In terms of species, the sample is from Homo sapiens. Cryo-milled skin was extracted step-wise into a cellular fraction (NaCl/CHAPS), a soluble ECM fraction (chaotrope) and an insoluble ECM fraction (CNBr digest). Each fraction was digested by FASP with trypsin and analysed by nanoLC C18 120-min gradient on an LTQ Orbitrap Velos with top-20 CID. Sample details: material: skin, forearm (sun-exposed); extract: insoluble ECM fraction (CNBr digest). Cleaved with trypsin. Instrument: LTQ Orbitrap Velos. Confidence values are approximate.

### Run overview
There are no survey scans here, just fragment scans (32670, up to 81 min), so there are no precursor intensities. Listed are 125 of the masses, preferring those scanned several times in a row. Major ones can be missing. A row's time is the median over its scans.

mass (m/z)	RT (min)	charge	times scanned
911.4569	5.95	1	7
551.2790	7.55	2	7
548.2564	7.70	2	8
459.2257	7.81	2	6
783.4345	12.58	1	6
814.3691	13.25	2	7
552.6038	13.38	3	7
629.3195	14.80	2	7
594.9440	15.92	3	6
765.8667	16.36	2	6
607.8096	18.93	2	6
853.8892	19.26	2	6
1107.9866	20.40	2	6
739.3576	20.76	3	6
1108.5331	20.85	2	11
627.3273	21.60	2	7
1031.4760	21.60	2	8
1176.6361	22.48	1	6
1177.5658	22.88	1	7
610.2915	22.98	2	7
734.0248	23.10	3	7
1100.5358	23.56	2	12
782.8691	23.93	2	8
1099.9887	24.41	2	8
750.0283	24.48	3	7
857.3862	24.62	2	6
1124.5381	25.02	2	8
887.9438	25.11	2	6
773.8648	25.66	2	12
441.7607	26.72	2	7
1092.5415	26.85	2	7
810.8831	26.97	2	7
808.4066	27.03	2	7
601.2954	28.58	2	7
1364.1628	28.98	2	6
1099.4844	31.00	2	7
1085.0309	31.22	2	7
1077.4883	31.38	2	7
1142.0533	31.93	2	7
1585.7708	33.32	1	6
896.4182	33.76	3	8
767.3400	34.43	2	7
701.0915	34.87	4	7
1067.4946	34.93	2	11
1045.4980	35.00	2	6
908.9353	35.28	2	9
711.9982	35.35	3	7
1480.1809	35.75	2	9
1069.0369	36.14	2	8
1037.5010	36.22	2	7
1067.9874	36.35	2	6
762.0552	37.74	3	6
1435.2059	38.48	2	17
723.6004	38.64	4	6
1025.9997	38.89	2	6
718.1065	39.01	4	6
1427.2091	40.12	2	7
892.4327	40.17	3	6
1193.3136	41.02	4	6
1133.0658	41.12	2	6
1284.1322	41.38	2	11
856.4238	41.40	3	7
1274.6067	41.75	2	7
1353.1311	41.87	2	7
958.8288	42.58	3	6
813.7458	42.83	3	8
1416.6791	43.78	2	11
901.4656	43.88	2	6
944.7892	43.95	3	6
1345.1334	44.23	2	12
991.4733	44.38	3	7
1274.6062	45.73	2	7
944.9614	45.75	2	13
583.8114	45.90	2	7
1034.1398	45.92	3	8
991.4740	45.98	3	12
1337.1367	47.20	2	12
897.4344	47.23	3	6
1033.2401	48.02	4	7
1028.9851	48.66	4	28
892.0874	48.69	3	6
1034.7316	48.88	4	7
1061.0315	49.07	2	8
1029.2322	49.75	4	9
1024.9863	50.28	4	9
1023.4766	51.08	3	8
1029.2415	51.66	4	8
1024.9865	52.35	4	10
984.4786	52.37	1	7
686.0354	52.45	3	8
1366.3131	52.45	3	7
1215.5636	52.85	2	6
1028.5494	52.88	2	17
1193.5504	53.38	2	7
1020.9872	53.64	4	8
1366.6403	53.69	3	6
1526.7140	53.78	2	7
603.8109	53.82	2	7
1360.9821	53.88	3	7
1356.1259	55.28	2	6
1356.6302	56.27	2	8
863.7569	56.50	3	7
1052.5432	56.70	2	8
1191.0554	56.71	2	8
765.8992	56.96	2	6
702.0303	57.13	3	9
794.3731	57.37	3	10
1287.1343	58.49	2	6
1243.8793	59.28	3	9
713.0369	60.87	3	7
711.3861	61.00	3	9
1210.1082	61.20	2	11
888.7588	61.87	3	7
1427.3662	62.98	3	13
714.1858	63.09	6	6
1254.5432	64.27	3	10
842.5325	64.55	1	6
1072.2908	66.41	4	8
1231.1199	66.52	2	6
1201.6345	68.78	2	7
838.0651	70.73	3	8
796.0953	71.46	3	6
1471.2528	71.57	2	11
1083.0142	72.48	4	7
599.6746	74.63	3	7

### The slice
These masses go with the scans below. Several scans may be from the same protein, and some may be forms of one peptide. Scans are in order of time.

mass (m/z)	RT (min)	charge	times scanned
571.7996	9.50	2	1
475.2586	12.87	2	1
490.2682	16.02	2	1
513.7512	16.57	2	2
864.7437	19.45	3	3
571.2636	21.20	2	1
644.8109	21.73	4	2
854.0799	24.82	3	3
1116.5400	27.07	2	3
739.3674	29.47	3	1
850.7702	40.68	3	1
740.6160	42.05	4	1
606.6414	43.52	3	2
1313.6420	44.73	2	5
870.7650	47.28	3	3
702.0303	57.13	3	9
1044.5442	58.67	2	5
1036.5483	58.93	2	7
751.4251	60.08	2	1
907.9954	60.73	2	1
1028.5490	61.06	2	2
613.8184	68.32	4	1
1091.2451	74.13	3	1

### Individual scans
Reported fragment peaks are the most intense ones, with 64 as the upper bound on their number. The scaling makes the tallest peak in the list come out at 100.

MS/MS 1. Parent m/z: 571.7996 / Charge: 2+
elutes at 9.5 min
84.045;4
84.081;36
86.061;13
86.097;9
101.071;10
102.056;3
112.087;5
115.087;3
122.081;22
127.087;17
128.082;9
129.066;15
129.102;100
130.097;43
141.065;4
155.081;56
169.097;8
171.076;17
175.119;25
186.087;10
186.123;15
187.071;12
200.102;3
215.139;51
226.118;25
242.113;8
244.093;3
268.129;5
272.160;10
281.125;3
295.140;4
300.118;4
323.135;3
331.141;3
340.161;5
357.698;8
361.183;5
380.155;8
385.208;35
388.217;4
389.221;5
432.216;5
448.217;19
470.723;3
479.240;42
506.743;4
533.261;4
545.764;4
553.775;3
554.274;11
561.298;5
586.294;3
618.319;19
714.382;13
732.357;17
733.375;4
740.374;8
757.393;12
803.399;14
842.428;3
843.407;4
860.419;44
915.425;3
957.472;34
Ion assignments:
- y1 +R, 175.12
- y3 +GE, 361.18
- y4 +S, 448.22
- y5 +L, 561.30
- y6 +G, 618.32
- y7 +N, 732.36
- y8 +A, 803.40
- y9 +G, 860.42
- y10 +P, 957.47
- y10 2+, 479.24
- b2 +GK, 186.12
- y10-NH3 2+, 470.72
- b2-NH3, 169.10
- int. PGA, 226.12
- int. PGAN, 340.16
- imm(E-H2O), 84.05
- imm(K-NH3), 84.08
- imm(L/I), 86.10
- imm(E), 102.06
- imm(R-NH3), 112.09
Ranking:
1) GKPGANGLSGER: high
From: Collagen alpha-1(III) chain (COL3A1, P02461)

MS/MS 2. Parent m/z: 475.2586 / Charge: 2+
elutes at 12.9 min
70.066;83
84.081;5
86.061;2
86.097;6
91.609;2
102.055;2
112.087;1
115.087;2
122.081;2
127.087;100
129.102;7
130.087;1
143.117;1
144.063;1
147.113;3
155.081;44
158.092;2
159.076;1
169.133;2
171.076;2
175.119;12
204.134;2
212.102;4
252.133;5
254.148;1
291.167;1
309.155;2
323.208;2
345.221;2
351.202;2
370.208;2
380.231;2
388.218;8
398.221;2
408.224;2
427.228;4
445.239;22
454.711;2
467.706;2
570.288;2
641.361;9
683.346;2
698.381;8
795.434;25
Ion assignments:
- y1 +K, 147.11
- y2 +G, 204.13
- y3 +S, 291.17
- y4 +P, 388.22
- y5 +G, 445.24
- y7 +PV, 641.36
- y8 +G, 698.38
- y9 +P, 795.43
- y9 2+, 398.22
- b2 +GP, 155.08
- b3 +P, 252.13
- b4 +G, 309.16
- y1-H2O, 129.10
- y1-NH3, 130.09
- y4-H2O, 370.21
- y5-H2O, 427.23
- a2, 127.09
- int. GPV, 254.15
- int. PGPV, 351.20
- int. PGPVG, 408.22
- imm(P), 70.07
- imm(K-NH3), 84.08
Ranking:
1) GPPGPVGPSGK: high
From: Collagen alpha-2(V) chain (COL5A2, P05997) (or a close relative)

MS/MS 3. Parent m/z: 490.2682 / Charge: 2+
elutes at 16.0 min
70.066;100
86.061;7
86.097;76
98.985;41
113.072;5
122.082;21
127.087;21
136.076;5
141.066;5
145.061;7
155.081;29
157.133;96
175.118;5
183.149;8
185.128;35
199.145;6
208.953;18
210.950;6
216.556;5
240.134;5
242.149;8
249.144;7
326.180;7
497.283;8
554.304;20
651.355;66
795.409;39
Ion assignments:
- y1 +R, 175.12
- y5, 497.28
- y5 2+, 249.14
- y6 +G, 554.30
- y7 2+ +P, 326.18
- y9 +GS, 795.41
- b2 +AI, 185.13
- b3 +G, 242.15
- a2, 157.13
- int. PG-CO, 127.09
- int. GS, 145.06
- int. PG, 155.08
- imm(P), 70.07
- imm(L/I), 86.10
Ranking:
1) AIGSPGPAGPR: high
From: Collagen alpha-1(III) chain (COL3A1, P02461)

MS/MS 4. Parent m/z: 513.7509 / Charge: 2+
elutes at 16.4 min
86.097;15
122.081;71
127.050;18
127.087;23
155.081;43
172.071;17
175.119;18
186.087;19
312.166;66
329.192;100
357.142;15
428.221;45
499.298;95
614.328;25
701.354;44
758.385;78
Ion assignments:
- y1 +R, 175.12
- y3 +PG, 329.19
- y5 +GL, 499.30
- y6 +D, 614.33
- y7 +S, 701.35
- y8 +G, 758.39
- y9 2+ +P, 428.22
- b2 +GN, 172.07
- y3-NH3, 312.17
- int. PG-CO, 127.09
- int. PG, 155.08
- int. PGSD, 357.14
- imm(L/I), 86.10
Ranking:
1) GNPGSDGLPGR: high
From: Collagen alpha-1(III) chain (COL3A1, P02461)

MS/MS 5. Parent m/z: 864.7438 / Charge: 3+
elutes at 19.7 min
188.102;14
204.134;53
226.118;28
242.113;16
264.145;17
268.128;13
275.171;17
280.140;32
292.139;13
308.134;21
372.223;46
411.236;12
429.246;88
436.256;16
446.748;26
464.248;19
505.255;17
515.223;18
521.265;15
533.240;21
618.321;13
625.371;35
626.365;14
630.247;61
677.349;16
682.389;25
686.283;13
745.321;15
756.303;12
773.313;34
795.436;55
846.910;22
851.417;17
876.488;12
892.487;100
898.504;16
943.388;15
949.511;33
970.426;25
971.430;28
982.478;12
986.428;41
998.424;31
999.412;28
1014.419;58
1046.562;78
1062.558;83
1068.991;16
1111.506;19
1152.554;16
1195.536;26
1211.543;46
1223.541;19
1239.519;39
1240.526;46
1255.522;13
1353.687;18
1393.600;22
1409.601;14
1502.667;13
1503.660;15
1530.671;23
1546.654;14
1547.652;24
Ion assignments:
- y2 +GK, 204.13
- y3 +A, 275.17
- y4 +P, 372.22
- y5 +G, 429.25
- y7 +PV, 625.37
- y8 +G, 682.39
- y9 +P(+15.99), 795.44
- y10 +P, 892.49
- y10 2+, 446.75
- y11 +G, 949.51
- y12 +P, 1046.56
- y15 +P(+15.99)GH, 1353.69
- y15 2+, 677.35
- y23 2+, 982.48
- b5, 515.22
- b7 +NG, 686.28
- b8 +S, 773.31
- b10 +P(+15.99)G, 943.39
- b11 +A, 1014.42
- b14 +PGA, 1239.52
- b16 +P(+15.99)G, 1409.60
- b17 +H, 1546.65
- b28 2+, 1223.54
- a8, 745.32
- a11, 986.43
- a14, 1211.54
- int. GAP, 226.12
- int. P(+15.99)GA, 242.11
- int. GPP(+15.99), 268.13
- int. GHP, 292.14
- int. P(+15.99)GH, 308.13
- int. PP(+15.99)GPV, 464.25
- b14 isotope, 1240.53
- b17 isotope, 1547.65
Ranking:
1) GDRGENGSP(+15.99)GAPGAP(+15.99)GHPGPP(+15.99)GPVGPAGK: low
2) GDRGENGSP(+15.99)GAPGAPGHP(+15.99)GPP(+15.99)GPVGPAGK: very low
From: Collagen alpha-1(III) chain (COL3A1, P02461), if the peptide is right

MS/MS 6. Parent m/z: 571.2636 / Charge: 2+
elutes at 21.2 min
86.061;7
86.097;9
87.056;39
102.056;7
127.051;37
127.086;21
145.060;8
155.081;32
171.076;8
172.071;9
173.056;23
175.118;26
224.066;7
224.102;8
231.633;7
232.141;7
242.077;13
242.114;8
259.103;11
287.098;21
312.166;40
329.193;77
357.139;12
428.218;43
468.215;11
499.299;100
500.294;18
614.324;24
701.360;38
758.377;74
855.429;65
Against scan 4, the neutral mass is about 115.03 Da heavier. Shared peaks include scan 4's y1, y3, y5, y6, y7, y8 and y9 2+. Shifted by that mass: scan 4's b2 to 287.10 (b3 here).
Ion assignments:
- y1 +R, 175.12
- y2 +G, 232.14
- y3 +P, 329.19
- y5 +GL, 499.30
- y6 +D, 614.32
- y7 +S, 701.36
- y8 +G, 758.38
- y9 +P, 855.43
- y9 2+, 428.22
- b2 +DG, 173.06
- b3 +N, 287.10
- y3-NH3, 312.17
- a2, 145.06
- a3, 259.10
- int. PG-CO, 127.09
- int. PG, 155.08
- int. GN, 172.07
- int. PGS-H2O, 224.10
- int. PGS, 242.11
- int. PGSD, 357.14
- imm(L/I), 86.10
- imm(N), 87.06
Ranking:
1) DGNPGSDGLPGR: high
From: Collagen alpha-1(III) chain (COL3A1, P02461)

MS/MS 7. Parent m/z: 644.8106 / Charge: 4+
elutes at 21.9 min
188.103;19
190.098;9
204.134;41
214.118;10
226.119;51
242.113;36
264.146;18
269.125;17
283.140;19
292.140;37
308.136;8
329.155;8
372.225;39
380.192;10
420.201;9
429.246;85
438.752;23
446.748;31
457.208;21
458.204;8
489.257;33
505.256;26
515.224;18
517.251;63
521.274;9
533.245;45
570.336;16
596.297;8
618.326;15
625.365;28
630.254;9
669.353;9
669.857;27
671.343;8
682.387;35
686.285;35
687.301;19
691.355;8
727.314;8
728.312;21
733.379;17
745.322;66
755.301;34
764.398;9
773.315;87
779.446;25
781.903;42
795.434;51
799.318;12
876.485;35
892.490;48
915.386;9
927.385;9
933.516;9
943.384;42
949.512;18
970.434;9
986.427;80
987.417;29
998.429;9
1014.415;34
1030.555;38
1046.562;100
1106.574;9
Ion assignments:
- y2 +GK, 204.13
- y4 +PA, 372.23
- y5 +G, 429.25
- y7 +PV, 625.37
- y8 +G, 682.39
- y9 +P(+15.99), 795.43
- y10 +P, 892.49
- y10 2+, 446.75
- y11 +G, 949.51
- y12 +P, 1046.56
- y15 2+ +PGH, 669.35
- y17 2+ +GA, 733.38
- y17 3+, 489.26
- y18 2+ +P, 781.90
- b3 +GDR, 329.16
- b5 +GE, 515.22
- b7 +NG, 686.29
- b8 +S, 773.32
- b10 +P(+15.99)G, 943.38
- b11 +A, 1014.42
- b8-H2O, 755.30
- a8, 745.32
- a10, 915.39
- a11, 986.43
- int. GAP, 226.12
- int. P(+15.99)GA, 242.11
- int. GAPG, 283.14
- int. PGH, 292.14
- int. PGAPG, 380.19
- int. PGAPGH, 517.25
- int. PP(+15.99)GPVG, 521.27
Ranking:
1) GDRGENGSP(+15.99)GAPGAPGHPGPP(+15.99)GPVGPAGK: medium
From: Collagen alpha-1(III) chain (COL3A1, P02461), if the peptide is right

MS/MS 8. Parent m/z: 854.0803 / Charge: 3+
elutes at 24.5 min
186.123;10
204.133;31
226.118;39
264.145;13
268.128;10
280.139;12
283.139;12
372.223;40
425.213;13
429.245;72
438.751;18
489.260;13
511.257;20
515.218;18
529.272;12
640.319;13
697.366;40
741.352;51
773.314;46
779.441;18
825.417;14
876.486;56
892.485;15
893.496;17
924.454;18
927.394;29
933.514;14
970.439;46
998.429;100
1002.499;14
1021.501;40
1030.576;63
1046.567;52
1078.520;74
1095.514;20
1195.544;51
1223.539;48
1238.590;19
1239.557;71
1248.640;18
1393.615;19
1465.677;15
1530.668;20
Ion assignments:
- y2 +GK, 204.13
- y4 +PA, 372.22
- y5 +G, 429.25
- y9, 779.44
- y10 +P, 876.49
- y10 2+, 438.75
- y11 +G, 933.51
- y12 +P, 1030.58
- b5, 515.22
- b8 +NGS, 773.31
- b10 +PG, 927.39
- b11 +A, 998.43
- b14 +PGA, 1223.54
- b16 +P(+15.99)G, 1393.62
- b17 +H, 1530.67
- y2-H2O, 186.12
- a11, 970.44
- a14, 1195.54
- int. PGA, 226.12
- int. GAPG, 283.14
Ranking:
1) GDRGENGSPGAPGAP(+15.99)GHPGPPGPVGPAGK: very low
From: Collagen alpha-1(III) chain (COL3A1, P02461), if the peptide is right

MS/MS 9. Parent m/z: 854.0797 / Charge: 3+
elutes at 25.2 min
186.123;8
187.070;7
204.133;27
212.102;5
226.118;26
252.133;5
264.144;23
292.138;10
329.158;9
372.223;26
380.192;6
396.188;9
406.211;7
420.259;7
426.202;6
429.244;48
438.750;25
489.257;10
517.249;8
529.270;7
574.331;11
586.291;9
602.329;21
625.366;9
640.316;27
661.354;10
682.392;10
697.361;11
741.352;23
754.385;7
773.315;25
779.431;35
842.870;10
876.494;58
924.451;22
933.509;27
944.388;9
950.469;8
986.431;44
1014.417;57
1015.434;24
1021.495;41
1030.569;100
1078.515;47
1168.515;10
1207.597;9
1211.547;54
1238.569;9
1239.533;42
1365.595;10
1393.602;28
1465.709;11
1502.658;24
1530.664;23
Ion assignments:
- y2 +GK, 204.13
- y4 +PA, 372.22
- y5 +G, 429.24
- y7 +PV, 625.37
- y8 +G, 682.39
- y9 +P, 779.43
- y10 +P, 876.49
- y10 2+, 438.75
- y11 +G, 933.51
- y12 +P, 1030.57
- y15 2+ +PGH, 661.35
- b3 +GDR, 329.16
- b8, 773.32
- b11 +P(+15.99)GA, 1014.42
- b13 +PG, 1168.52
- b14 +A, 1239.53
- b16 +PG, 1393.60
- b17 +H, 1530.66
- b19 2+ +PG, 842.87
- y2-H2O, 186.12
- a11, 986.43
- int. GE, 187.07
- int. GAP, 226.12
- int. PGP, 252.13
- int. PGH, 292.14
- int. PGAPG, 380.19
- int. P(+15.99)GAPG, 396.19
- int. PGPPG, 406.21
- int. PGAPGH, 517.25
Ranking:
1) GDRGENGSP(+15.99)GAPGAPGHPGPPGPVGPAGK: medium
From: Collagen alpha-1(III) chain (COL3A1, P02461), if the peptide is right

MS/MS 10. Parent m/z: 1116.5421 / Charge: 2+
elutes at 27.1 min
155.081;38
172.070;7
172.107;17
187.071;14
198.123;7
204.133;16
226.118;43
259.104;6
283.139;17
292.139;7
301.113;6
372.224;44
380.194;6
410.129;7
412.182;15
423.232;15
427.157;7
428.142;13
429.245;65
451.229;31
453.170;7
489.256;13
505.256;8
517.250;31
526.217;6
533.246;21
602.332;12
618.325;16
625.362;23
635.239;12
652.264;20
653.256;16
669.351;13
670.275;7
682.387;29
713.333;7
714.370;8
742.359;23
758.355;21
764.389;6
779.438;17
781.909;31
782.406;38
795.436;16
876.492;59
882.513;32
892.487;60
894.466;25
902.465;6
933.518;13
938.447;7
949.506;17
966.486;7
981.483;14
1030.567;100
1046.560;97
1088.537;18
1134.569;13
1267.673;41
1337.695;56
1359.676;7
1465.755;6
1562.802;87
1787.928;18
Ion assignments:
- y2 +GK, 204.13
- y4 +PA, 372.22
- y5 +G, 429.25
- y7 +PV, 625.36
- y8 +G, 682.39
- y9 +P(+15.99), 795.44
- y10 +P, 892.49
- y11 +G, 949.51
- y12 +P, 1046.56
- y15 +PGH, 1337.70
- y15 2+, 669.35
- y17 +GA, 1465.76
- y18 +P, 1562.80
- y18 2+, 781.91
- y21 +PGA, 1787.93
- y21 2+, 894.47
- y23 2+ +GS, 966.49
- b2 +GE, 187.07
- b3 +N, 301.11
- b8, 670.28
- b5-H2O, 427.16
- b5-NH3, 428.14
- b8-H2O, 652.26
- b8-NH3, 653.26
- int. PG, 155.08
- int. NG, 172.07
- int. PGA, 226.12
- int. NGS, 259.10
- int. GAPG, 283.14
- int. PGH, 292.14
- int. PGAPG, 380.19
- int. PGAPGA, 451.23
- int. PGAPGH, 517.25
- y18 2+ isotope, 782.41
Ranking:
1) GENGSPGAPGAPGHPGPP(+15.99)GPVGPAGK: very low
2) GENGSPGAPGAP(+15.99)GHPGPPGPVGPAGK: very low
3) GENGSPGAPGAPGHP(+15.99)GPPGPVGPAGK: very low
From: Collagen alpha-1(III) chain (COL3A1, P02461), if the peptide is right

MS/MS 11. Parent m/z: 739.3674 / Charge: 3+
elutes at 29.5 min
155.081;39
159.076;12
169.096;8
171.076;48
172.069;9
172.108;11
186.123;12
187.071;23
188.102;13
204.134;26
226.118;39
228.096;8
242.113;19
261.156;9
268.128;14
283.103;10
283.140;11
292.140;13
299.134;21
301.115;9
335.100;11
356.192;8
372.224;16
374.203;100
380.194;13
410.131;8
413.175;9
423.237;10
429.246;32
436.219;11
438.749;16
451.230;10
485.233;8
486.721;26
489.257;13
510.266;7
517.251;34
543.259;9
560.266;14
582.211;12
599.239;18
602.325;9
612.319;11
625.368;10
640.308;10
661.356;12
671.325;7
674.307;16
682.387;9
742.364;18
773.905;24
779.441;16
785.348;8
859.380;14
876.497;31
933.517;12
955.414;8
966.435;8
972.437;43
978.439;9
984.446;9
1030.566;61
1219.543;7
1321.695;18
Ion assignments:
- y2 +GK, 204.13
- y4 +PA, 372.22
- y5 +G, 429.25
- y7 +PV, 625.37
- y8 +G, 682.39
- y9 +P, 779.44
- y10 +P, 876.50
- y10 2+, 438.75
- y11 +G, 933.52
- y12 +P, 1030.57
- y15 +PGH, 1321.70
- y15 2+, 661.36
- y18 2+ +PGA, 773.91
- b2 +GE, 187.07
- b3 +N, 301.12
- b7, 599.24
- y2-H2O, 186.12
- b3-H2O, 283.10
- b7-NH3, 582.21
- a2, 159.08
- int. PGA, 226.12
- int. GSP, 242.11
- int. GAPG, 283.14
- int. PGH, 292.14
- int. GSPG, 299.13
- int. PGAPG, 380.19
- int. PGAPGA, 451.23
- int. PGAPGH, 517.25
Ranking:
1) GENGSPGAPGAPGHPGPPGPVGPAGK: high
From: Collagen alpha-1(III) chain (COL3A1, P02461)

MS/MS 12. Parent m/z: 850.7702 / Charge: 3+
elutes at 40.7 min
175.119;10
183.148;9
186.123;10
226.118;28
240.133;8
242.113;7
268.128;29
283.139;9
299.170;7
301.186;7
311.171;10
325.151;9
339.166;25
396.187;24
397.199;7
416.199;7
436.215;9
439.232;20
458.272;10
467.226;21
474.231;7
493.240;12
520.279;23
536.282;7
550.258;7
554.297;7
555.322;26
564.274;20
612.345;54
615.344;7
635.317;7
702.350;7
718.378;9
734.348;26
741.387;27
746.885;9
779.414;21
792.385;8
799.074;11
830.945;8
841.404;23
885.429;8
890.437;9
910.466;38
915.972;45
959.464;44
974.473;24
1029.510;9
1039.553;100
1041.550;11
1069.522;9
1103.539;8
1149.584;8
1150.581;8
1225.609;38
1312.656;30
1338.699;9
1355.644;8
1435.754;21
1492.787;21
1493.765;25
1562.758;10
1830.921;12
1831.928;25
Ion assignments:
- y1 +R, 175.12
- y4 +P(+15.99)GL, 458.27
- y5 +P, 555.32
- y6 +G, 612.35
- y7 +E, 741.39
- y10 +P(+15.99)GK, 1039.55
- y10 2+, 520.28
- y12 +GE, 1225.61
- y13 +L, 1338.70
- y14 +P, 1435.75
- y14 2+, 718.38
- y15 +G, 1492.79
- y15 2+, 746.89
- y17 2+ +PA, 830.95
- y19 +P(+15.99)G, 1830.92
- y19 2+, 915.97
- b11, 890.44
- b25 2+, 1103.54
- y11-H2O, 1150.58
- b9-H2O, 702.35
- int. GK, 186.12
- int. GPA, 226.12
- int. GAP(+15.99), 242.11
- int. GPP(+15.99), 268.13
- int. GPAG, 283.14
- int. P(+15.99)GK, 299.17
- int. GPP(+15.99)G, 325.15
- int. P(+15.99)GPA, 339.17
- int. P(+15.99)GPAG, 396.19
- int. PP(+15.99)GPA, 436.22
- int. P(+15.99)GPAGA, 467.23
- int. PP(+15.99)GPAG, 493.24
- y19 isotope, 1831.93
Ranking:
1) VGPP(+15.99)GPAGAP(+15.99)GPAGPLGEP(+15.99)GKEGPP(+15.99)GLR: very low
From: Collagen alpha-2(V) chain (COL5A2, P05997), if the peptide is right

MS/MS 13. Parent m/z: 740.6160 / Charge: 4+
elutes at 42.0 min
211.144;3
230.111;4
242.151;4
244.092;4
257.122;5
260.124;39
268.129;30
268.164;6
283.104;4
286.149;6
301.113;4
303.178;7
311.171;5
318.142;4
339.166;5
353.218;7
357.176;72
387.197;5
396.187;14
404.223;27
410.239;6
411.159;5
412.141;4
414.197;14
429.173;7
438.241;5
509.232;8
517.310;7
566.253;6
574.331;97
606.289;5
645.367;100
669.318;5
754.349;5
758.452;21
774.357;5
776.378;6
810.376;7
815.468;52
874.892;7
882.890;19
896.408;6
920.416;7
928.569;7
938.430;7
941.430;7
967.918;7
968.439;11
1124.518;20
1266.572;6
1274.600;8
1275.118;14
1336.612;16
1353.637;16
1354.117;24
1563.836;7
Ion assignments:
- y3 +GAR, 303.18
- y4 +T, 404.22
- y5 +I, 517.31
- y6 +G, 574.33
- y7 +A, 645.37
- y8 +I, 758.45
- y9 +G, 815.47
- y10 +L, 928.57
- b3 +GDA, 244.09
- b4 +G, 301.11
- b5 +Q, 429.17
- b20 2+, 882.89
- b22 2+ +P(+15.99)G, 967.92
- y3-NH3, 286.15
- y4-NH3, 387.20
- b4-H2O, 283.10
- b5-H2O, 411.16
- b5-NH3, 412.14
- int. PL, 211.14
- int. TGA, 230.11
- int. GIA, 242.15
- int. AGQ, 257.12
- int. GPP(+15.99), 268.13
- int. GPL, 268.16
- int. PP(+15.99)GA, 339.17
- int. QGPP(+15.99), 396.19
- int. PP(+15.99)GAP(+15.99)G, 509.23
Ranking:
1) GDAGQP(+15.99)GEKGSP(+15.99)GAQGPP(+15.99)GAP(+15.99)GPLGIAGITGAR: very low
From: Collagen alpha-1(III) chain (COL3A1, P02461), if the peptide is right

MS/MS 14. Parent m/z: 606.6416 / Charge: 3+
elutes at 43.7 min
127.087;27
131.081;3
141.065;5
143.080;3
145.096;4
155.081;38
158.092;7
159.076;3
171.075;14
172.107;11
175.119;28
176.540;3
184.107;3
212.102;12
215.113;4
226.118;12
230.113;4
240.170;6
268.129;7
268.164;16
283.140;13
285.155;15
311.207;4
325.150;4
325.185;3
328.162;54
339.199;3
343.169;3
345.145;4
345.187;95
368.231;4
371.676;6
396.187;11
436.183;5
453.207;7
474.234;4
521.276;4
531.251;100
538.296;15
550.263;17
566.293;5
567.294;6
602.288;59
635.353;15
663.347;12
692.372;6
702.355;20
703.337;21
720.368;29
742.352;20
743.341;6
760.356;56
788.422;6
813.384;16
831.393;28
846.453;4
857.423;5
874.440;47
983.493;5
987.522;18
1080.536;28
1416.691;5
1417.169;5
Ion assignments:
- y1 +R, 175.12
- y3 +P(+15.99)G, 345.19
- y4 +E, 474.23
- y5 +G, 531.25
- y6 +A, 602.29
- y7 +T, 703.34
- y8 +G, 760.36
- y9 +A, 831.39
- b2 +GP, 155.08
- b3 +P(+15.99), 268.13
- b4 +G, 325.15
- b6 +PQ, 550.26
- b8 +GL, 720.37
- b10 +PG, 874.44
- b11 +L, 987.52
- y1-NH3, 158.09
- y2-NH3, 215.11
- y3-NH3, 328.16
- y7-H2O 2+, 343.17
- y8-H2O, 742.35
- y8-H2O 2+, 371.68
- y9-H2O, 813.38
- y11-H2O, 983.49
- y12-H2O, 1080.54
- b8-H2O, 702.36
- a2, 127.09
- a8, 692.37
- int. GT-CO, 131.08
- int. GT-H2O, 141.07
- int. P(+15.99)G-CO, 143.08
- int. GT, 159.08
- int. P(+15.99)G, 171.08
- int. AGT-H2O, 212.10
- int. PQ, 226.12
- int. AGT, 230.11
- int. GLP, 268.16
- int. GPQ, 283.14
- int. GLPG, 325.19
- int. P(+15.99)GPQ, 396.19
- int. P(+15.99)GPQG, 453.21
- int. P(+15.99)GPQGL, 566.29
Ranking:
1) GPP(+15.99)GPQGLPGLAGTAGEP(+15.99)GR: medium
2) GP(+15.99)PGPQGLPGLAGTAGEP(+15.99)GR: very low
From: Collagen alpha-1(III) chain (COL3A1, P02461), if the peptide is right

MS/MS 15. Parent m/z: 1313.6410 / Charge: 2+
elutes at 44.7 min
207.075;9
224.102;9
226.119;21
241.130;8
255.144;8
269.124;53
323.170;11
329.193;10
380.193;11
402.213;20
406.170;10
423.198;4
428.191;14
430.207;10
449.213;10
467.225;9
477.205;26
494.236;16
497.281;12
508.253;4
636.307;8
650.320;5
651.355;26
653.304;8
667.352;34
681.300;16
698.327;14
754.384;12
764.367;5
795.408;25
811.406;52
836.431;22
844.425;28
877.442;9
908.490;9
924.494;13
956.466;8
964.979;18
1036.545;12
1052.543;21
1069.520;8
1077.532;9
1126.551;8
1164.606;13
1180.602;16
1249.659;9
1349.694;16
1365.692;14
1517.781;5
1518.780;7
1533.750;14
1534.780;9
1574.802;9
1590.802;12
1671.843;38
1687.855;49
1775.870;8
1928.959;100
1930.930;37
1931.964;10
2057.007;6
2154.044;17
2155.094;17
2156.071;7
Ion assignments:
- y3 +GPR, 329.19
- y5 +PA, 497.28
- y7 +P(+15.99)G, 667.35
- y8 +S, 754.38
- y9 +G, 811.41
- y10 +I, 924.49
- y12 +GA, 1052.54
- y13 +Q, 1180.60
- y15 +GQ, 1365.69
- y17 +PA, 1533.75
- y18 +G, 1590.80
- y19 +P, 1687.86
- y19 2+, 844.43
- y22 +PGS, 1928.96
- y22 2+, 964.98
- y24 +GA, 2057.01
- y25 +P, 2154.04
- y25 2+, 1077.53
- b8, 698.33
- y2-NH3, 255.14
- y7-NH3, 650.32
- y22-NH3 2+, 956.47
- b8-NH3, 681.30
- int. PGA, 226.12
- int. PGN, 269.12
- int. PGAP, 323.17
- int. PGAPG, 380.19
- int. PGNPG, 423.20
- int. PGAPGS, 467.23
- int. PGNPGA, 494.24
- int. PGPAGQ, 508.25
Ranking:
1) GFPGNPGAPGSPGPAGQQGAIGSP(+15.99)GPAGPR: medium
From: Collagen alpha-1(III) chain (COL3A1, P02461), if the peptide is right

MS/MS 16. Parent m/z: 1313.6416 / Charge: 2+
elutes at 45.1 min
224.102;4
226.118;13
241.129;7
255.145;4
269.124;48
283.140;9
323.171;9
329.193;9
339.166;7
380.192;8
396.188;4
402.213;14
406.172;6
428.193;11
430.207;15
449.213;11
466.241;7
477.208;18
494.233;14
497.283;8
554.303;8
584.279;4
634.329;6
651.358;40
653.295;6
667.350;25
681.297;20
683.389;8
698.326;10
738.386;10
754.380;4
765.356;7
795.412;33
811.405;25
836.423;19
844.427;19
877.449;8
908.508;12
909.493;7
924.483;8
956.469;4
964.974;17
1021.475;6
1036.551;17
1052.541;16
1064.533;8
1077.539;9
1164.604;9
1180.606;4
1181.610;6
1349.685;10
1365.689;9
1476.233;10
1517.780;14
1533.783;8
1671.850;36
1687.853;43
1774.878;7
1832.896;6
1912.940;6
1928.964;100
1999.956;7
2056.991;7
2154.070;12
Compared with scan 3, this peptide measures about 1646.75 Da heavier. The peaks in common include that scan's y5, y6 and y9.
Ion assignments:
- y3 +GPR, 329.19
- y5 +PA, 497.28
- y6 +G, 554.30
- y7 +P, 651.36
- y8 +S, 738.39
- y9 +G, 795.41
- y12 +GAI, 1036.55
- y13 +Q, 1164.60
- y15 +GQ, 1349.69
- y17 +PA, 1517.78
- y19 +P(+15.99)G, 1687.85
- y19 2+, 844.43
- y20 +S, 1774.88
- y22 +PG, 1928.96
- y22 2+, 964.97
- y24 +GA, 2056.99
- y25 +P, 2154.07
- y25 2+, 1077.54
- b8, 698.33
- y2-NH3, 255.15
- y7-NH3, 634.33
- y22-NH3 2+, 956.47
- b8-NH3, 681.30
- int. PGA, 226.12
- int. PGN, 269.12
- int. GAPG, 283.14
- int. PGAP, 323.17
- int. P(+15.99)GPA, 339.17
- int. PGAPG, 380.19
- int. P(+15.99)GPAG, 396.19
- int. PGNPGA, 494.23
Ranking:
1) GFPGNPGAPGSP(+15.99)GPAGQQGAIGSPGPAGPR: medium
From: Collagen alpha-1(III) chain (COL3A1, P02461), if the peptide is right

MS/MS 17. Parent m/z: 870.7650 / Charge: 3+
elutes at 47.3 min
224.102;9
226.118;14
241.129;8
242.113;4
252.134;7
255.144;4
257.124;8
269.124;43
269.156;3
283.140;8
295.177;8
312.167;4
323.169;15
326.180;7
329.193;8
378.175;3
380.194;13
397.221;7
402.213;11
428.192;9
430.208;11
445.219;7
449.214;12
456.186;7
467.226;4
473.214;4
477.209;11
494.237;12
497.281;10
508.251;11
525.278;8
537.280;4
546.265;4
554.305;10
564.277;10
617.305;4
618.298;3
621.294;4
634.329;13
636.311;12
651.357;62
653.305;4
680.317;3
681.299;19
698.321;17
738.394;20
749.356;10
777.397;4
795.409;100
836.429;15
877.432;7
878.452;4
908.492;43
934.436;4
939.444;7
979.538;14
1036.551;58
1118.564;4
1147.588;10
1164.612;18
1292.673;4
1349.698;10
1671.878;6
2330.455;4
Relative to scan 3, the neutral mass is about 1630.75 Da heavier. The peaks in common include that scan's y5, y6, y7 2+ and y9.
Ion assignments:
- y3 +GPR, 329.19
- y5 +PA, 497.28
- y6 +G, 554.31
- y7 +P, 651.36
- y7 2+, 326.18
- y8 +S, 738.39
- y9 +G, 795.41
- y10 +I, 908.49
- y11 +A, 979.54
- y12 +G, 1036.55
- y13 +Q, 1164.61
- y14 +Q, 1292.67
- y15 +G, 1349.70
- y19, 1671.88
- y19 2+, 836.43
- b5, 473.21
- b8 +PGA, 698.32
- b11 +PGS, 939.44
- y2-NH3, 255.14
- y3-NH3, 312.17
- y6-NH3, 537.28
- y7-NH3, 634.33
- y9-H2O, 777.40
- y13-NH3, 1147.59
- b5-NH3, 456.19
- b8-H2O, 680.32
- b8-NH3, 681.30
- a5, 445.22
- int. PGS-H2O, 224.10
- int. PGA, 226.12
- int. PGS, 242.11
- int. PGP, 252.13
- int. QQ, 257.12
- int. PGN, 269.12
- int. GAPG, 283.14
- int. PGAP, 323.17
- int. PGAPG, 380.19
- int. PGAPGS, 467.23
- int. PGNPGA, 494.24
- int. PGPAGQ, 508.25
Ranking:
1) GFPGNPGAPGSPGPAGQQGAIGSPGPAGPR: high
From: Collagen alpha-1(III) chain (COL3A1, P02461)

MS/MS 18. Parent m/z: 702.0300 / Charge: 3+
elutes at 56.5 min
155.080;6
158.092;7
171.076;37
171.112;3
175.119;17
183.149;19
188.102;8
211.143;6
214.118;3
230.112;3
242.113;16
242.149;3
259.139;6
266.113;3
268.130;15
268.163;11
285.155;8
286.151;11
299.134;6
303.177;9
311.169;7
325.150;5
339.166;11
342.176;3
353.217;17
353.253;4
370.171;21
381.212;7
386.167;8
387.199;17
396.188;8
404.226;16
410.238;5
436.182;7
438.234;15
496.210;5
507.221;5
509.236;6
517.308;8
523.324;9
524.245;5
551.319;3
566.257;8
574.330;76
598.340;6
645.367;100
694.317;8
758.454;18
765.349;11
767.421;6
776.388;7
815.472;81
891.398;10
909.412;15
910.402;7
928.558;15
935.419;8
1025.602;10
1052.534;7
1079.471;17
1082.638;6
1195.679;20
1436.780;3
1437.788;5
Ion assignments:
- y1 +R, 175.12
- y3 +GA, 303.18
- y4 +T, 404.23
- y5 +I, 517.31
- y6 +G, 574.33
- y7 +A, 645.37
- y8 +I, 758.45
- y9 +G, 815.47
- y10 +L, 928.56
- y11 +P, 1025.60
- y12 +G, 1082.64
- y13 +P(+15.99), 1195.68
- y13 2+, 598.34
- y16 +P(+15.99)GA, 1436.78
- y17 2+ +P, 767.42
- b5, 386.17
- b11, 909.41
- b13 +P(+15.99)G, 1079.47
- y1-NH3, 158.09
- y3-NH3, 286.15
- y4-NH3, 387.20
- b6-H2O, 496.21
- b11-H2O, 891.40
- a3, 230.11
- int. GP, 155.08
- int. P(+15.99)G, 171.08
- int. LG, 171.11
- int. PL-CO, 183.15
- int. PL, 211.14
- int. P(+15.99)GA, 242.11
- int. GIA, 242.15
- int. GPP(+15.99), 268.13
- int. GPL, 268.16
- int. GAP(+15.99)G, 299.13
- int. GPP(+15.99)G, 325.15
- int. PP(+15.99)GA, 339.17
- int. P(+15.99)GAQ, 370.17
- int. P(+15.99)GPL, 381.21
- int. QGPP(+15.99), 396.19
- int. P(+15.99)GPLG, 438.23
- int. PP(+15.99)GAP(+15.99)G, 509.24
- int. P(+15.99)GAQGP, 524.25
- int. P(+15.99)GPLGI, 551.32
- y16 isotope, 1437.79
Ranking:
1) GSP(+15.99)GAQGPP(+15.99)GAP(+15.99)GPLGIAGITGAR: very low
From: Collagen alpha-1(III) chain (COL3A1, P02461), if the peptide is right

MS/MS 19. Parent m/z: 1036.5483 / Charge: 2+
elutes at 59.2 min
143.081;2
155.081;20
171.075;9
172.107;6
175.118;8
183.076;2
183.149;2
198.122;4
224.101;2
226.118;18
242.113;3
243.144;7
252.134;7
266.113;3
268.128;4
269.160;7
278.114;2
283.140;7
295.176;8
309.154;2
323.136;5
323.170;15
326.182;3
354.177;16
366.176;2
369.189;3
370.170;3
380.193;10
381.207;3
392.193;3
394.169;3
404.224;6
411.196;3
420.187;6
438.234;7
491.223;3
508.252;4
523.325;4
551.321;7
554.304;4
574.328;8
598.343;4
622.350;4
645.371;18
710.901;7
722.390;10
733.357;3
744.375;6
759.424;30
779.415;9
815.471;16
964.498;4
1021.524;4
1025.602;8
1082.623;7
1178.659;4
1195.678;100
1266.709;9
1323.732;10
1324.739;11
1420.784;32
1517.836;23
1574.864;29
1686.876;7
Ion assignments:
- y1 +R, 175.12
- y4 +TGA, 404.22
- y6 +GI, 574.33
- y7 +A, 645.37
- y9 +GI, 815.47
- y11 +PL, 1025.60
- y12 +G, 1082.62
- y13 +P(+15.99), 1195.68
- y13 2+, 598.34
- y14 +A, 1266.71
- y15 +G, 1323.73
- y16 +P, 1420.78
- y16 2+, 710.90
- y17 +P, 1517.84
- y17 2+, 759.42
- y18 +G, 1574.86
- b3 +GSP, 242.11
- b5 +GA, 370.17
- y13-NH3, 1178.66
- y18-NH3 2+, 779.42
- b3-H2O, 224.10
- int. P(+15.99)G-CO, 143.08
- int. PG, 155.08
- int. P(+15.99)G, 171.08
- int. PGA, 226.12
- int. GPP, 252.13
- int. P(+15.99)GP, 268.13
- int. QGP, 283.14
- int. GPPG, 309.15
- int. PPGA, 323.17
- int. PGAQ, 354.18
- int. QGPP, 380.19
- int. PGAQG, 411.20
- int. P(+15.99)GPLG, 438.23
- int. PGAQGP, 508.25
- y15 isotope, 1324.74
Ranking:
1) GSPGAQGPPGAP(+15.99)GPLGIAGITGAR: fairly high
From: Collagen alpha-1(III) chain (COL3A1, P02461)

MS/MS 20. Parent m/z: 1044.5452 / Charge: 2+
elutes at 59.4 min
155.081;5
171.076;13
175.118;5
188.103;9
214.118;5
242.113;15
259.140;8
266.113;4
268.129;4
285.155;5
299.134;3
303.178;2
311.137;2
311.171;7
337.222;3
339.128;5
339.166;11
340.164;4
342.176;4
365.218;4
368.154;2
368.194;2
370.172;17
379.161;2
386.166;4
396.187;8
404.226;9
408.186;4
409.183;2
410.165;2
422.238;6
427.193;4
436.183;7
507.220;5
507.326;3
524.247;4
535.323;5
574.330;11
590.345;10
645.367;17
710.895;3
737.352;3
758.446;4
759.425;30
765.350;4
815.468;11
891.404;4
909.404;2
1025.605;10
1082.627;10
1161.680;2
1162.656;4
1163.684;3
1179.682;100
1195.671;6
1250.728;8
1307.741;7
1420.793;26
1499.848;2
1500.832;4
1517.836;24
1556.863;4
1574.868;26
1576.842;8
Ion assignments:
- y1 +R, 175.12
- y3 +GA, 303.18
- y4 +T, 404.23
- y6 +GI, 574.33
- y7 +A, 645.37
- y8 +I, 758.45
- y9 +G, 815.47
- y11 +PL, 1025.61
- y12 +G, 1082.63
- y13 +P, 1179.68
- y13 2+, 590.35
- y14 +A, 1250.73
- y15 +G, 1307.74
- y16 +P(+15.99), 1420.79
- y16 2+, 710.90
- y17 +P, 1517.84
- y17 2+, 759.43
- y18 +G, 1574.87
- b5, 386.17
- b11, 909.40
- y13-H2O, 1161.68
- y13-NH3, 1162.66
- y17-H2O, 1499.85
- y17-NH3, 1500.83
- y18-H2O, 1556.86
- b5-H2O, 368.15
- b11-H2O, 891.40
- int. GP, 155.08
- int. P(+15.99)G, 171.08
- int. P(+15.99)GA, 242.11
- int. GPP(+15.99), 268.13
- int. PP(+15.99)GA, 339.17
- int. PGPL, 365.22
- int. P(+15.99)GAQ, 370.17
- int. QGPP(+15.99), 396.19
- int. PGPLG, 422.24
- int. P(+15.99)GAQG, 427.19
- int. P(+15.99)GAQGP, 524.25
- int. PGPLGI, 535.32
Ranking:
1) GSP(+15.99)GAQGPP(+15.99)GAPGPLGIAGITGAR: low
From: Collagen alpha-1(III) chain (COL3A1, P02461), if the peptide is right

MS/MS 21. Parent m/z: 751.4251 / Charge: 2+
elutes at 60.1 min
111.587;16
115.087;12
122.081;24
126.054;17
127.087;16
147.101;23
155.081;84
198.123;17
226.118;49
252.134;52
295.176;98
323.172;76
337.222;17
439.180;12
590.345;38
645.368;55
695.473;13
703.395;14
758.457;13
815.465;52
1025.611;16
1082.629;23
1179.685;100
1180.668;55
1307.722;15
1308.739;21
Relative to scan 19, this peptide measures about 570.25 Da lighter. Shared peaks include scan 19's y7, y9, y11 and y12.
Ion assignments:
- y7, 645.37
- y8 +I, 758.46
- y9 +G, 815.47
- y11 +PL, 1025.61
- y12 +G, 1082.63
- y13 +P, 1179.69
- y13 2+, 590.35
- b3 +PPG, 252.13
- b4 +A, 323.17
- a4, 295.18
- int. PG-CO, 127.09
- int. PG, 155.08
- int. PGA, 226.12
Ranking:
1) PPGAPGPLGIAGITGAR: high
From: Collagen alpha-1(III) chain (COL3A1, P02461)

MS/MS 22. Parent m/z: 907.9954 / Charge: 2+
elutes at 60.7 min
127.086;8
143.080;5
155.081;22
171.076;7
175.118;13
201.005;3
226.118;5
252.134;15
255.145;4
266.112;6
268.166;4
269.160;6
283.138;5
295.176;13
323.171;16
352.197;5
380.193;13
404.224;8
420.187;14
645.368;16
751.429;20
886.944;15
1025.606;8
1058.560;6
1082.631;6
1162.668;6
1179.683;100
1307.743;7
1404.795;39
Relative to scan 21, this peptide measures about 313.14 Da heavier. Shared peaks include scan 21's y7, y11, y12 and y13.
Ion assignments:
- y1 +R, 175.12
- y4 +TGA, 404.22
- y7 +AGI, 645.37
- y11, 1025.61
- y12 +G, 1082.63
- y13 +P, 1179.68
- y15 +GA, 1307.74
- y16 +P, 1404.80
- y17 2+ +P, 751.43
- y13-NH3, 1162.67
- int. GP-CO, 127.09
- int. GP, 155.08
- int. PGA, 226.12
- int. GPP, 252.13
- int. GPL, 268.17
- int. QGP, 283.14
- int. PPGA, 323.17
- int. QGPP, 380.19
Ranking:
1) GAQGPPGAPGPLGIAGITGAR: fairly high
From: Collagen alpha-1(III) chain (COL3A1, P02461)

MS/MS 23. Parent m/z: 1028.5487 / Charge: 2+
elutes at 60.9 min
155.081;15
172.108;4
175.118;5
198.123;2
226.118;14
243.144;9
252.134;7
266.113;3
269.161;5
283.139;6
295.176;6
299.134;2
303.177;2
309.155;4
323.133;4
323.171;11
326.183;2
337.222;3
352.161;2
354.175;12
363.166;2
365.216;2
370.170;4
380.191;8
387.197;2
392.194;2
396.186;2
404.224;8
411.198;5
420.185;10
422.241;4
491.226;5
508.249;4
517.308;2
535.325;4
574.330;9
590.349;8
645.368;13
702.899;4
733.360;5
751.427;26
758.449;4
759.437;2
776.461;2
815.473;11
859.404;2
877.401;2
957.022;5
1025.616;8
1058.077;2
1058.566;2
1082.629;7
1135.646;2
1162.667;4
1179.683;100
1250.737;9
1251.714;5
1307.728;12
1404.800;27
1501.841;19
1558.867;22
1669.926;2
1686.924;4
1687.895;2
Against scan 19, this peptide measures about 16.00 Da lighter. Recurring here: scan 19's b5, y1, y4, y6, y7, y9, y11 and y12. Moved by the same mass, divided by the ion's charge: that scan's y13 to 1179.68, y13 2+ to 590.35, y15 to 1307.73, y16 to 1404.80, y16 2+ to 702.90.
Ion assignments:
- y1 +R, 175.12
- y3 +GA, 303.18
- y4 +T, 404.22
- y5 +I, 517.31
- y6 +G, 574.33
- y7 +A, 645.37
- y8 +I, 758.45
- y9 +G, 815.47
- y11 +PL, 1025.62
- y12 +G, 1082.63
- y13 +P, 1179.68
- y13 2+, 590.35
- y15 +GA, 1307.73
- y16 +P, 1404.80
- y16 2+, 702.90
- y17 +P, 1501.84
- y17 2+, 751.43
- y18 +G, 1558.87
- y19 +Q, 1686.92
- b4, 299.13
- b5 +A, 370.17
- y4-NH3, 387.20
- y13-NH3, 1162.67
- b5-H2O, 352.16
- b11-H2O, 859.40
- int. PG, 155.08
- int. PGA, 226.12
- int. GPP, 252.13
- int. QGP, 283.14
- int. GPPG, 309.16
- int. PPGA, 323.17
- int. PGAQ, 354.18
- int. PGPL, 365.22
- int. QGPP, 380.19
- int. PGAQG, 411.20
- int. PGPLG, 422.24
- int. PGAQGP, 508.25
- int. PGPLGI, 535.33
Ranking:
1) GSPGAQGPPGAPGPLGIAGITGAR: high
From: Collagen alpha-1(III) chain (COL3A1, P02461)

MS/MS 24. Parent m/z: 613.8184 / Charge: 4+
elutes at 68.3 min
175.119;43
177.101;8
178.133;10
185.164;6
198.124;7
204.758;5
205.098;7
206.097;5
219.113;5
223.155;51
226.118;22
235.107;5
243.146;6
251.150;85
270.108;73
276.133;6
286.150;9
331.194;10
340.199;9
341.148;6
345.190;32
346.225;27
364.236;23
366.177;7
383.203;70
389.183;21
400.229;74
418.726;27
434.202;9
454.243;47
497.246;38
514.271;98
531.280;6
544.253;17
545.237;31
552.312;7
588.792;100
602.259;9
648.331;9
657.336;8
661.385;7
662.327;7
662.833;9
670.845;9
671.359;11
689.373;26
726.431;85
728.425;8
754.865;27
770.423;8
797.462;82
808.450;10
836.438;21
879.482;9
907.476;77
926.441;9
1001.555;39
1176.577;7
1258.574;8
Ion assignments:
- y1 +R, 175.12
- y3 +PQ, 400.23
- y4 +N, 514.27
- y6 +LV, 726.43
- y7 +A, 797.46
- y9 +GF, 1001.56
- b2 +HL, 251.15
- b3 +I, 364.24
- b5 +ST, 552.31
- b6 +H, 689.37
- b6 2+, 345.19
- b7 +F, 836.44
- b7 2+, 418.73
- b8 +A, 907.48
- b8 2+, 454.24
- b10 2+ +PG, 531.28
- b11 +D, 1176.58
- b11 2+, 588.79
- b12 2+ +F, 662.33
- b14 2+ +QG, 754.87
- y2-NH3, 286.15
- y3-NH3, 383.20
- y4-NH3, 497.25
- b3-H2O, 346.23
- b6-H2O, 671.36
- a2, 223.16
- a7, 808.45
- a8, 879.48
- int. GF-CO, 177.10
- int. PQ-CO, 198.12
- int. GF, 205.10
- int. FA, 219.11
- int. PQ, 226.12
- int. PGD, 270.11
- int. FQ, 276.13
- int. APGD, 341.15
- int. PGDFQ, 545.24
- int. PGDFQG, 602.26
- b12 2+ isotope, 662.83
Ranking:
1) HLISTHFAPGDFQGFALVNPQR: high
From: Basement membrane-specific heparan sulfate proteoglycan core protein (HSPG2, P98160)

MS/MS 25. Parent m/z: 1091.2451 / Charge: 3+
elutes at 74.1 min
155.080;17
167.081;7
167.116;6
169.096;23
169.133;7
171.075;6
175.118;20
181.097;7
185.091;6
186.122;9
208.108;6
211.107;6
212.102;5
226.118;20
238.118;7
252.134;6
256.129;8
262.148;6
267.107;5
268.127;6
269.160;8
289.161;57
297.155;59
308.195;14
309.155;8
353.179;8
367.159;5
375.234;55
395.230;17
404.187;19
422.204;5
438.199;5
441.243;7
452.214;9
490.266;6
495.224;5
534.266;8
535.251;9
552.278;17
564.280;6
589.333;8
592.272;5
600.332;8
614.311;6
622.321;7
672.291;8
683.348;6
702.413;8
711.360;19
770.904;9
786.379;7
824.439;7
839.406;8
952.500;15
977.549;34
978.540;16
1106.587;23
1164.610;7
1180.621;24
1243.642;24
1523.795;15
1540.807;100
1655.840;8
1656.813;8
Ion assignments:
- y1 +R, 175.12
- y2 +S, 262.15
- y3 +L, 375.23
- y4 +D, 490.27
- y5 +V, 589.33
- y6 +L, 702.41
- y8 +FQ, 977.55
- y9 +E, 1106.59
- y10 +H, 1243.64
- y10 2+, 622.32
- y13 +PSL, 1540.81
- y13 2+, 770.90
- y14 +D, 1655.84
- b2 +PA, 169.10
- b3 +Q, 297.16
- b6 +PGT, 552.28
- y13-NH3, 1523.80
- b6-H2O, 534.27
- b6-NH3, 535.25
- a3, 269.16
- int. PG, 155.08
- int. PS-H2O, 167.08
- int. PS, 185.09
- int. QP, 226.12
- int. PGT-H2O, 238.12
- int. PGT, 256.13
- int. HE, 267.11
- int. PPL, 308.20
- int. PGTP, 353.18
- int. PPLS, 395.23
- int. PSLHE, 564.28
- int. PLSSTQ, 614.31
Ranking:
1) PAQPGTPPLSSTQLQIDPSLHEFQLVDLSR: fairly high
From: Basement membrane-specific heparan sulfate proteoglycan core protein (HSPG2, P98160)

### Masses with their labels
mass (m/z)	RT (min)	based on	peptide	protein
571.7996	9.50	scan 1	GKPGANGLSGER	COL3A1
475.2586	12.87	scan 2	GPPGPVGPSGK	COL5A2 (or a close relative)
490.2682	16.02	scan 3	AIGSPGPAGPR	COL3A1
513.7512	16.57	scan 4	GNPGSDGLPGR	COL3A1
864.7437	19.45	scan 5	GDRGENGSP(+15.99)GAPGAP(+15.99)GHPGPP(+15.99)GPVGPAGK (only a guess)	COL3A1, if the peptide is right
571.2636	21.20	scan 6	DGNPGSDGLPGR	COL3A1
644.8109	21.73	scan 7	GDRGENGSP(+15.99)GAPGAPGHPGPP(+15.99)GPVGPAGK (uncertain)	COL3A1, if the peptide is right
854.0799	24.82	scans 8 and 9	GDRGENGSP(+15.99)GAPGAPGHPGPPGPVGPAGK (uncertain)	COL3A1, if the peptide is right
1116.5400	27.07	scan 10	GENGSPGAPGAPGHPGPP(+15.99)GPVGPAGK (only a guess)	COL3A1, if the peptide is right
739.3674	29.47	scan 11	GENGSPGAPGAPGHPGPPGPVGPAGK	COL3A1
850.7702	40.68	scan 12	VGPP(+15.99)GPAGAP(+15.99)GPAGPLGEP(+15.99)GKEGPP(+15.99)GLR (only a guess)	COL5A2, if the peptide is right
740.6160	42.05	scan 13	GDAGQP(+15.99)GEKGSP(+15.99)GAQGPP(+15.99)GAP(+15.99)GPLGIAGITGAR (only a guess)	COL3A1, if the peptide is right
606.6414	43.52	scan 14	GPP(+15.99)GPQGLPGLAGTAGEP(+15.99)GR (uncertain)	COL3A1, if the peptide is right
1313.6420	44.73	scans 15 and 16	GFPGNPGAPGSPGPAGQQGAIGSP(+15.99)GPAGPR (uncertain)	COL3A1, if the peptide is right
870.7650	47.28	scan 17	GFPGNPGAPGSPGPAGQQGAIGSPGPAGPR	COL3A1
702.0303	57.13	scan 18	GSP(+15.99)GAQGPP(+15.99)GAP(+15.99)GPLGIAGITGAR (only a guess)	COL3A1, if the peptide is right
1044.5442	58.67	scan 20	GSP(+15.99)GAQGPP(+15.99)GAPGPLGIAGITGAR (only a guess)	COL3A1, if the peptide is right
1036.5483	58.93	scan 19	GSPGAQGPPGAP(+15.99)GPLGIAGITGAR	COL3A1
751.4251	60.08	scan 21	PPGAPGPLGIAGITGAR	COL3A1
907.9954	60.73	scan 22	GAQGPPGAPGPLGIAGITGAR	COL3A1
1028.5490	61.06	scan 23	GSPGAQGPPGAPGPLGIAGITGAR	COL3A1
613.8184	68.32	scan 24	HLISTHFAPGDFQGFALVNPQR	HSPG2
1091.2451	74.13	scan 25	PAQPGTPPLSSTQLQIDPSLHEFQLVDLSR	HSPG2

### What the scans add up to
- Scans 1, 3, 4, 6, 11, 17, 19, 21, 22 and 23: 9 peptides of Collagen alpha-1(III) chain (COL3A1, P02461). These scans cover residues 933-956, 981-992, 1013-1024, 1035-1060 and 1110-1139 of its 1466 residues. Scans 5, 7, 8, 9, 10, 13, 14, 15, 16, 18 and 20 may belong here too.
- Scans 24 and 25: 2 peptides of Basement membrane-specific heparan sulfate proteoglycan core protein (HSPG2, P98160). These scans cover residues 558-587 and 1342-1363 of its 4391 residues.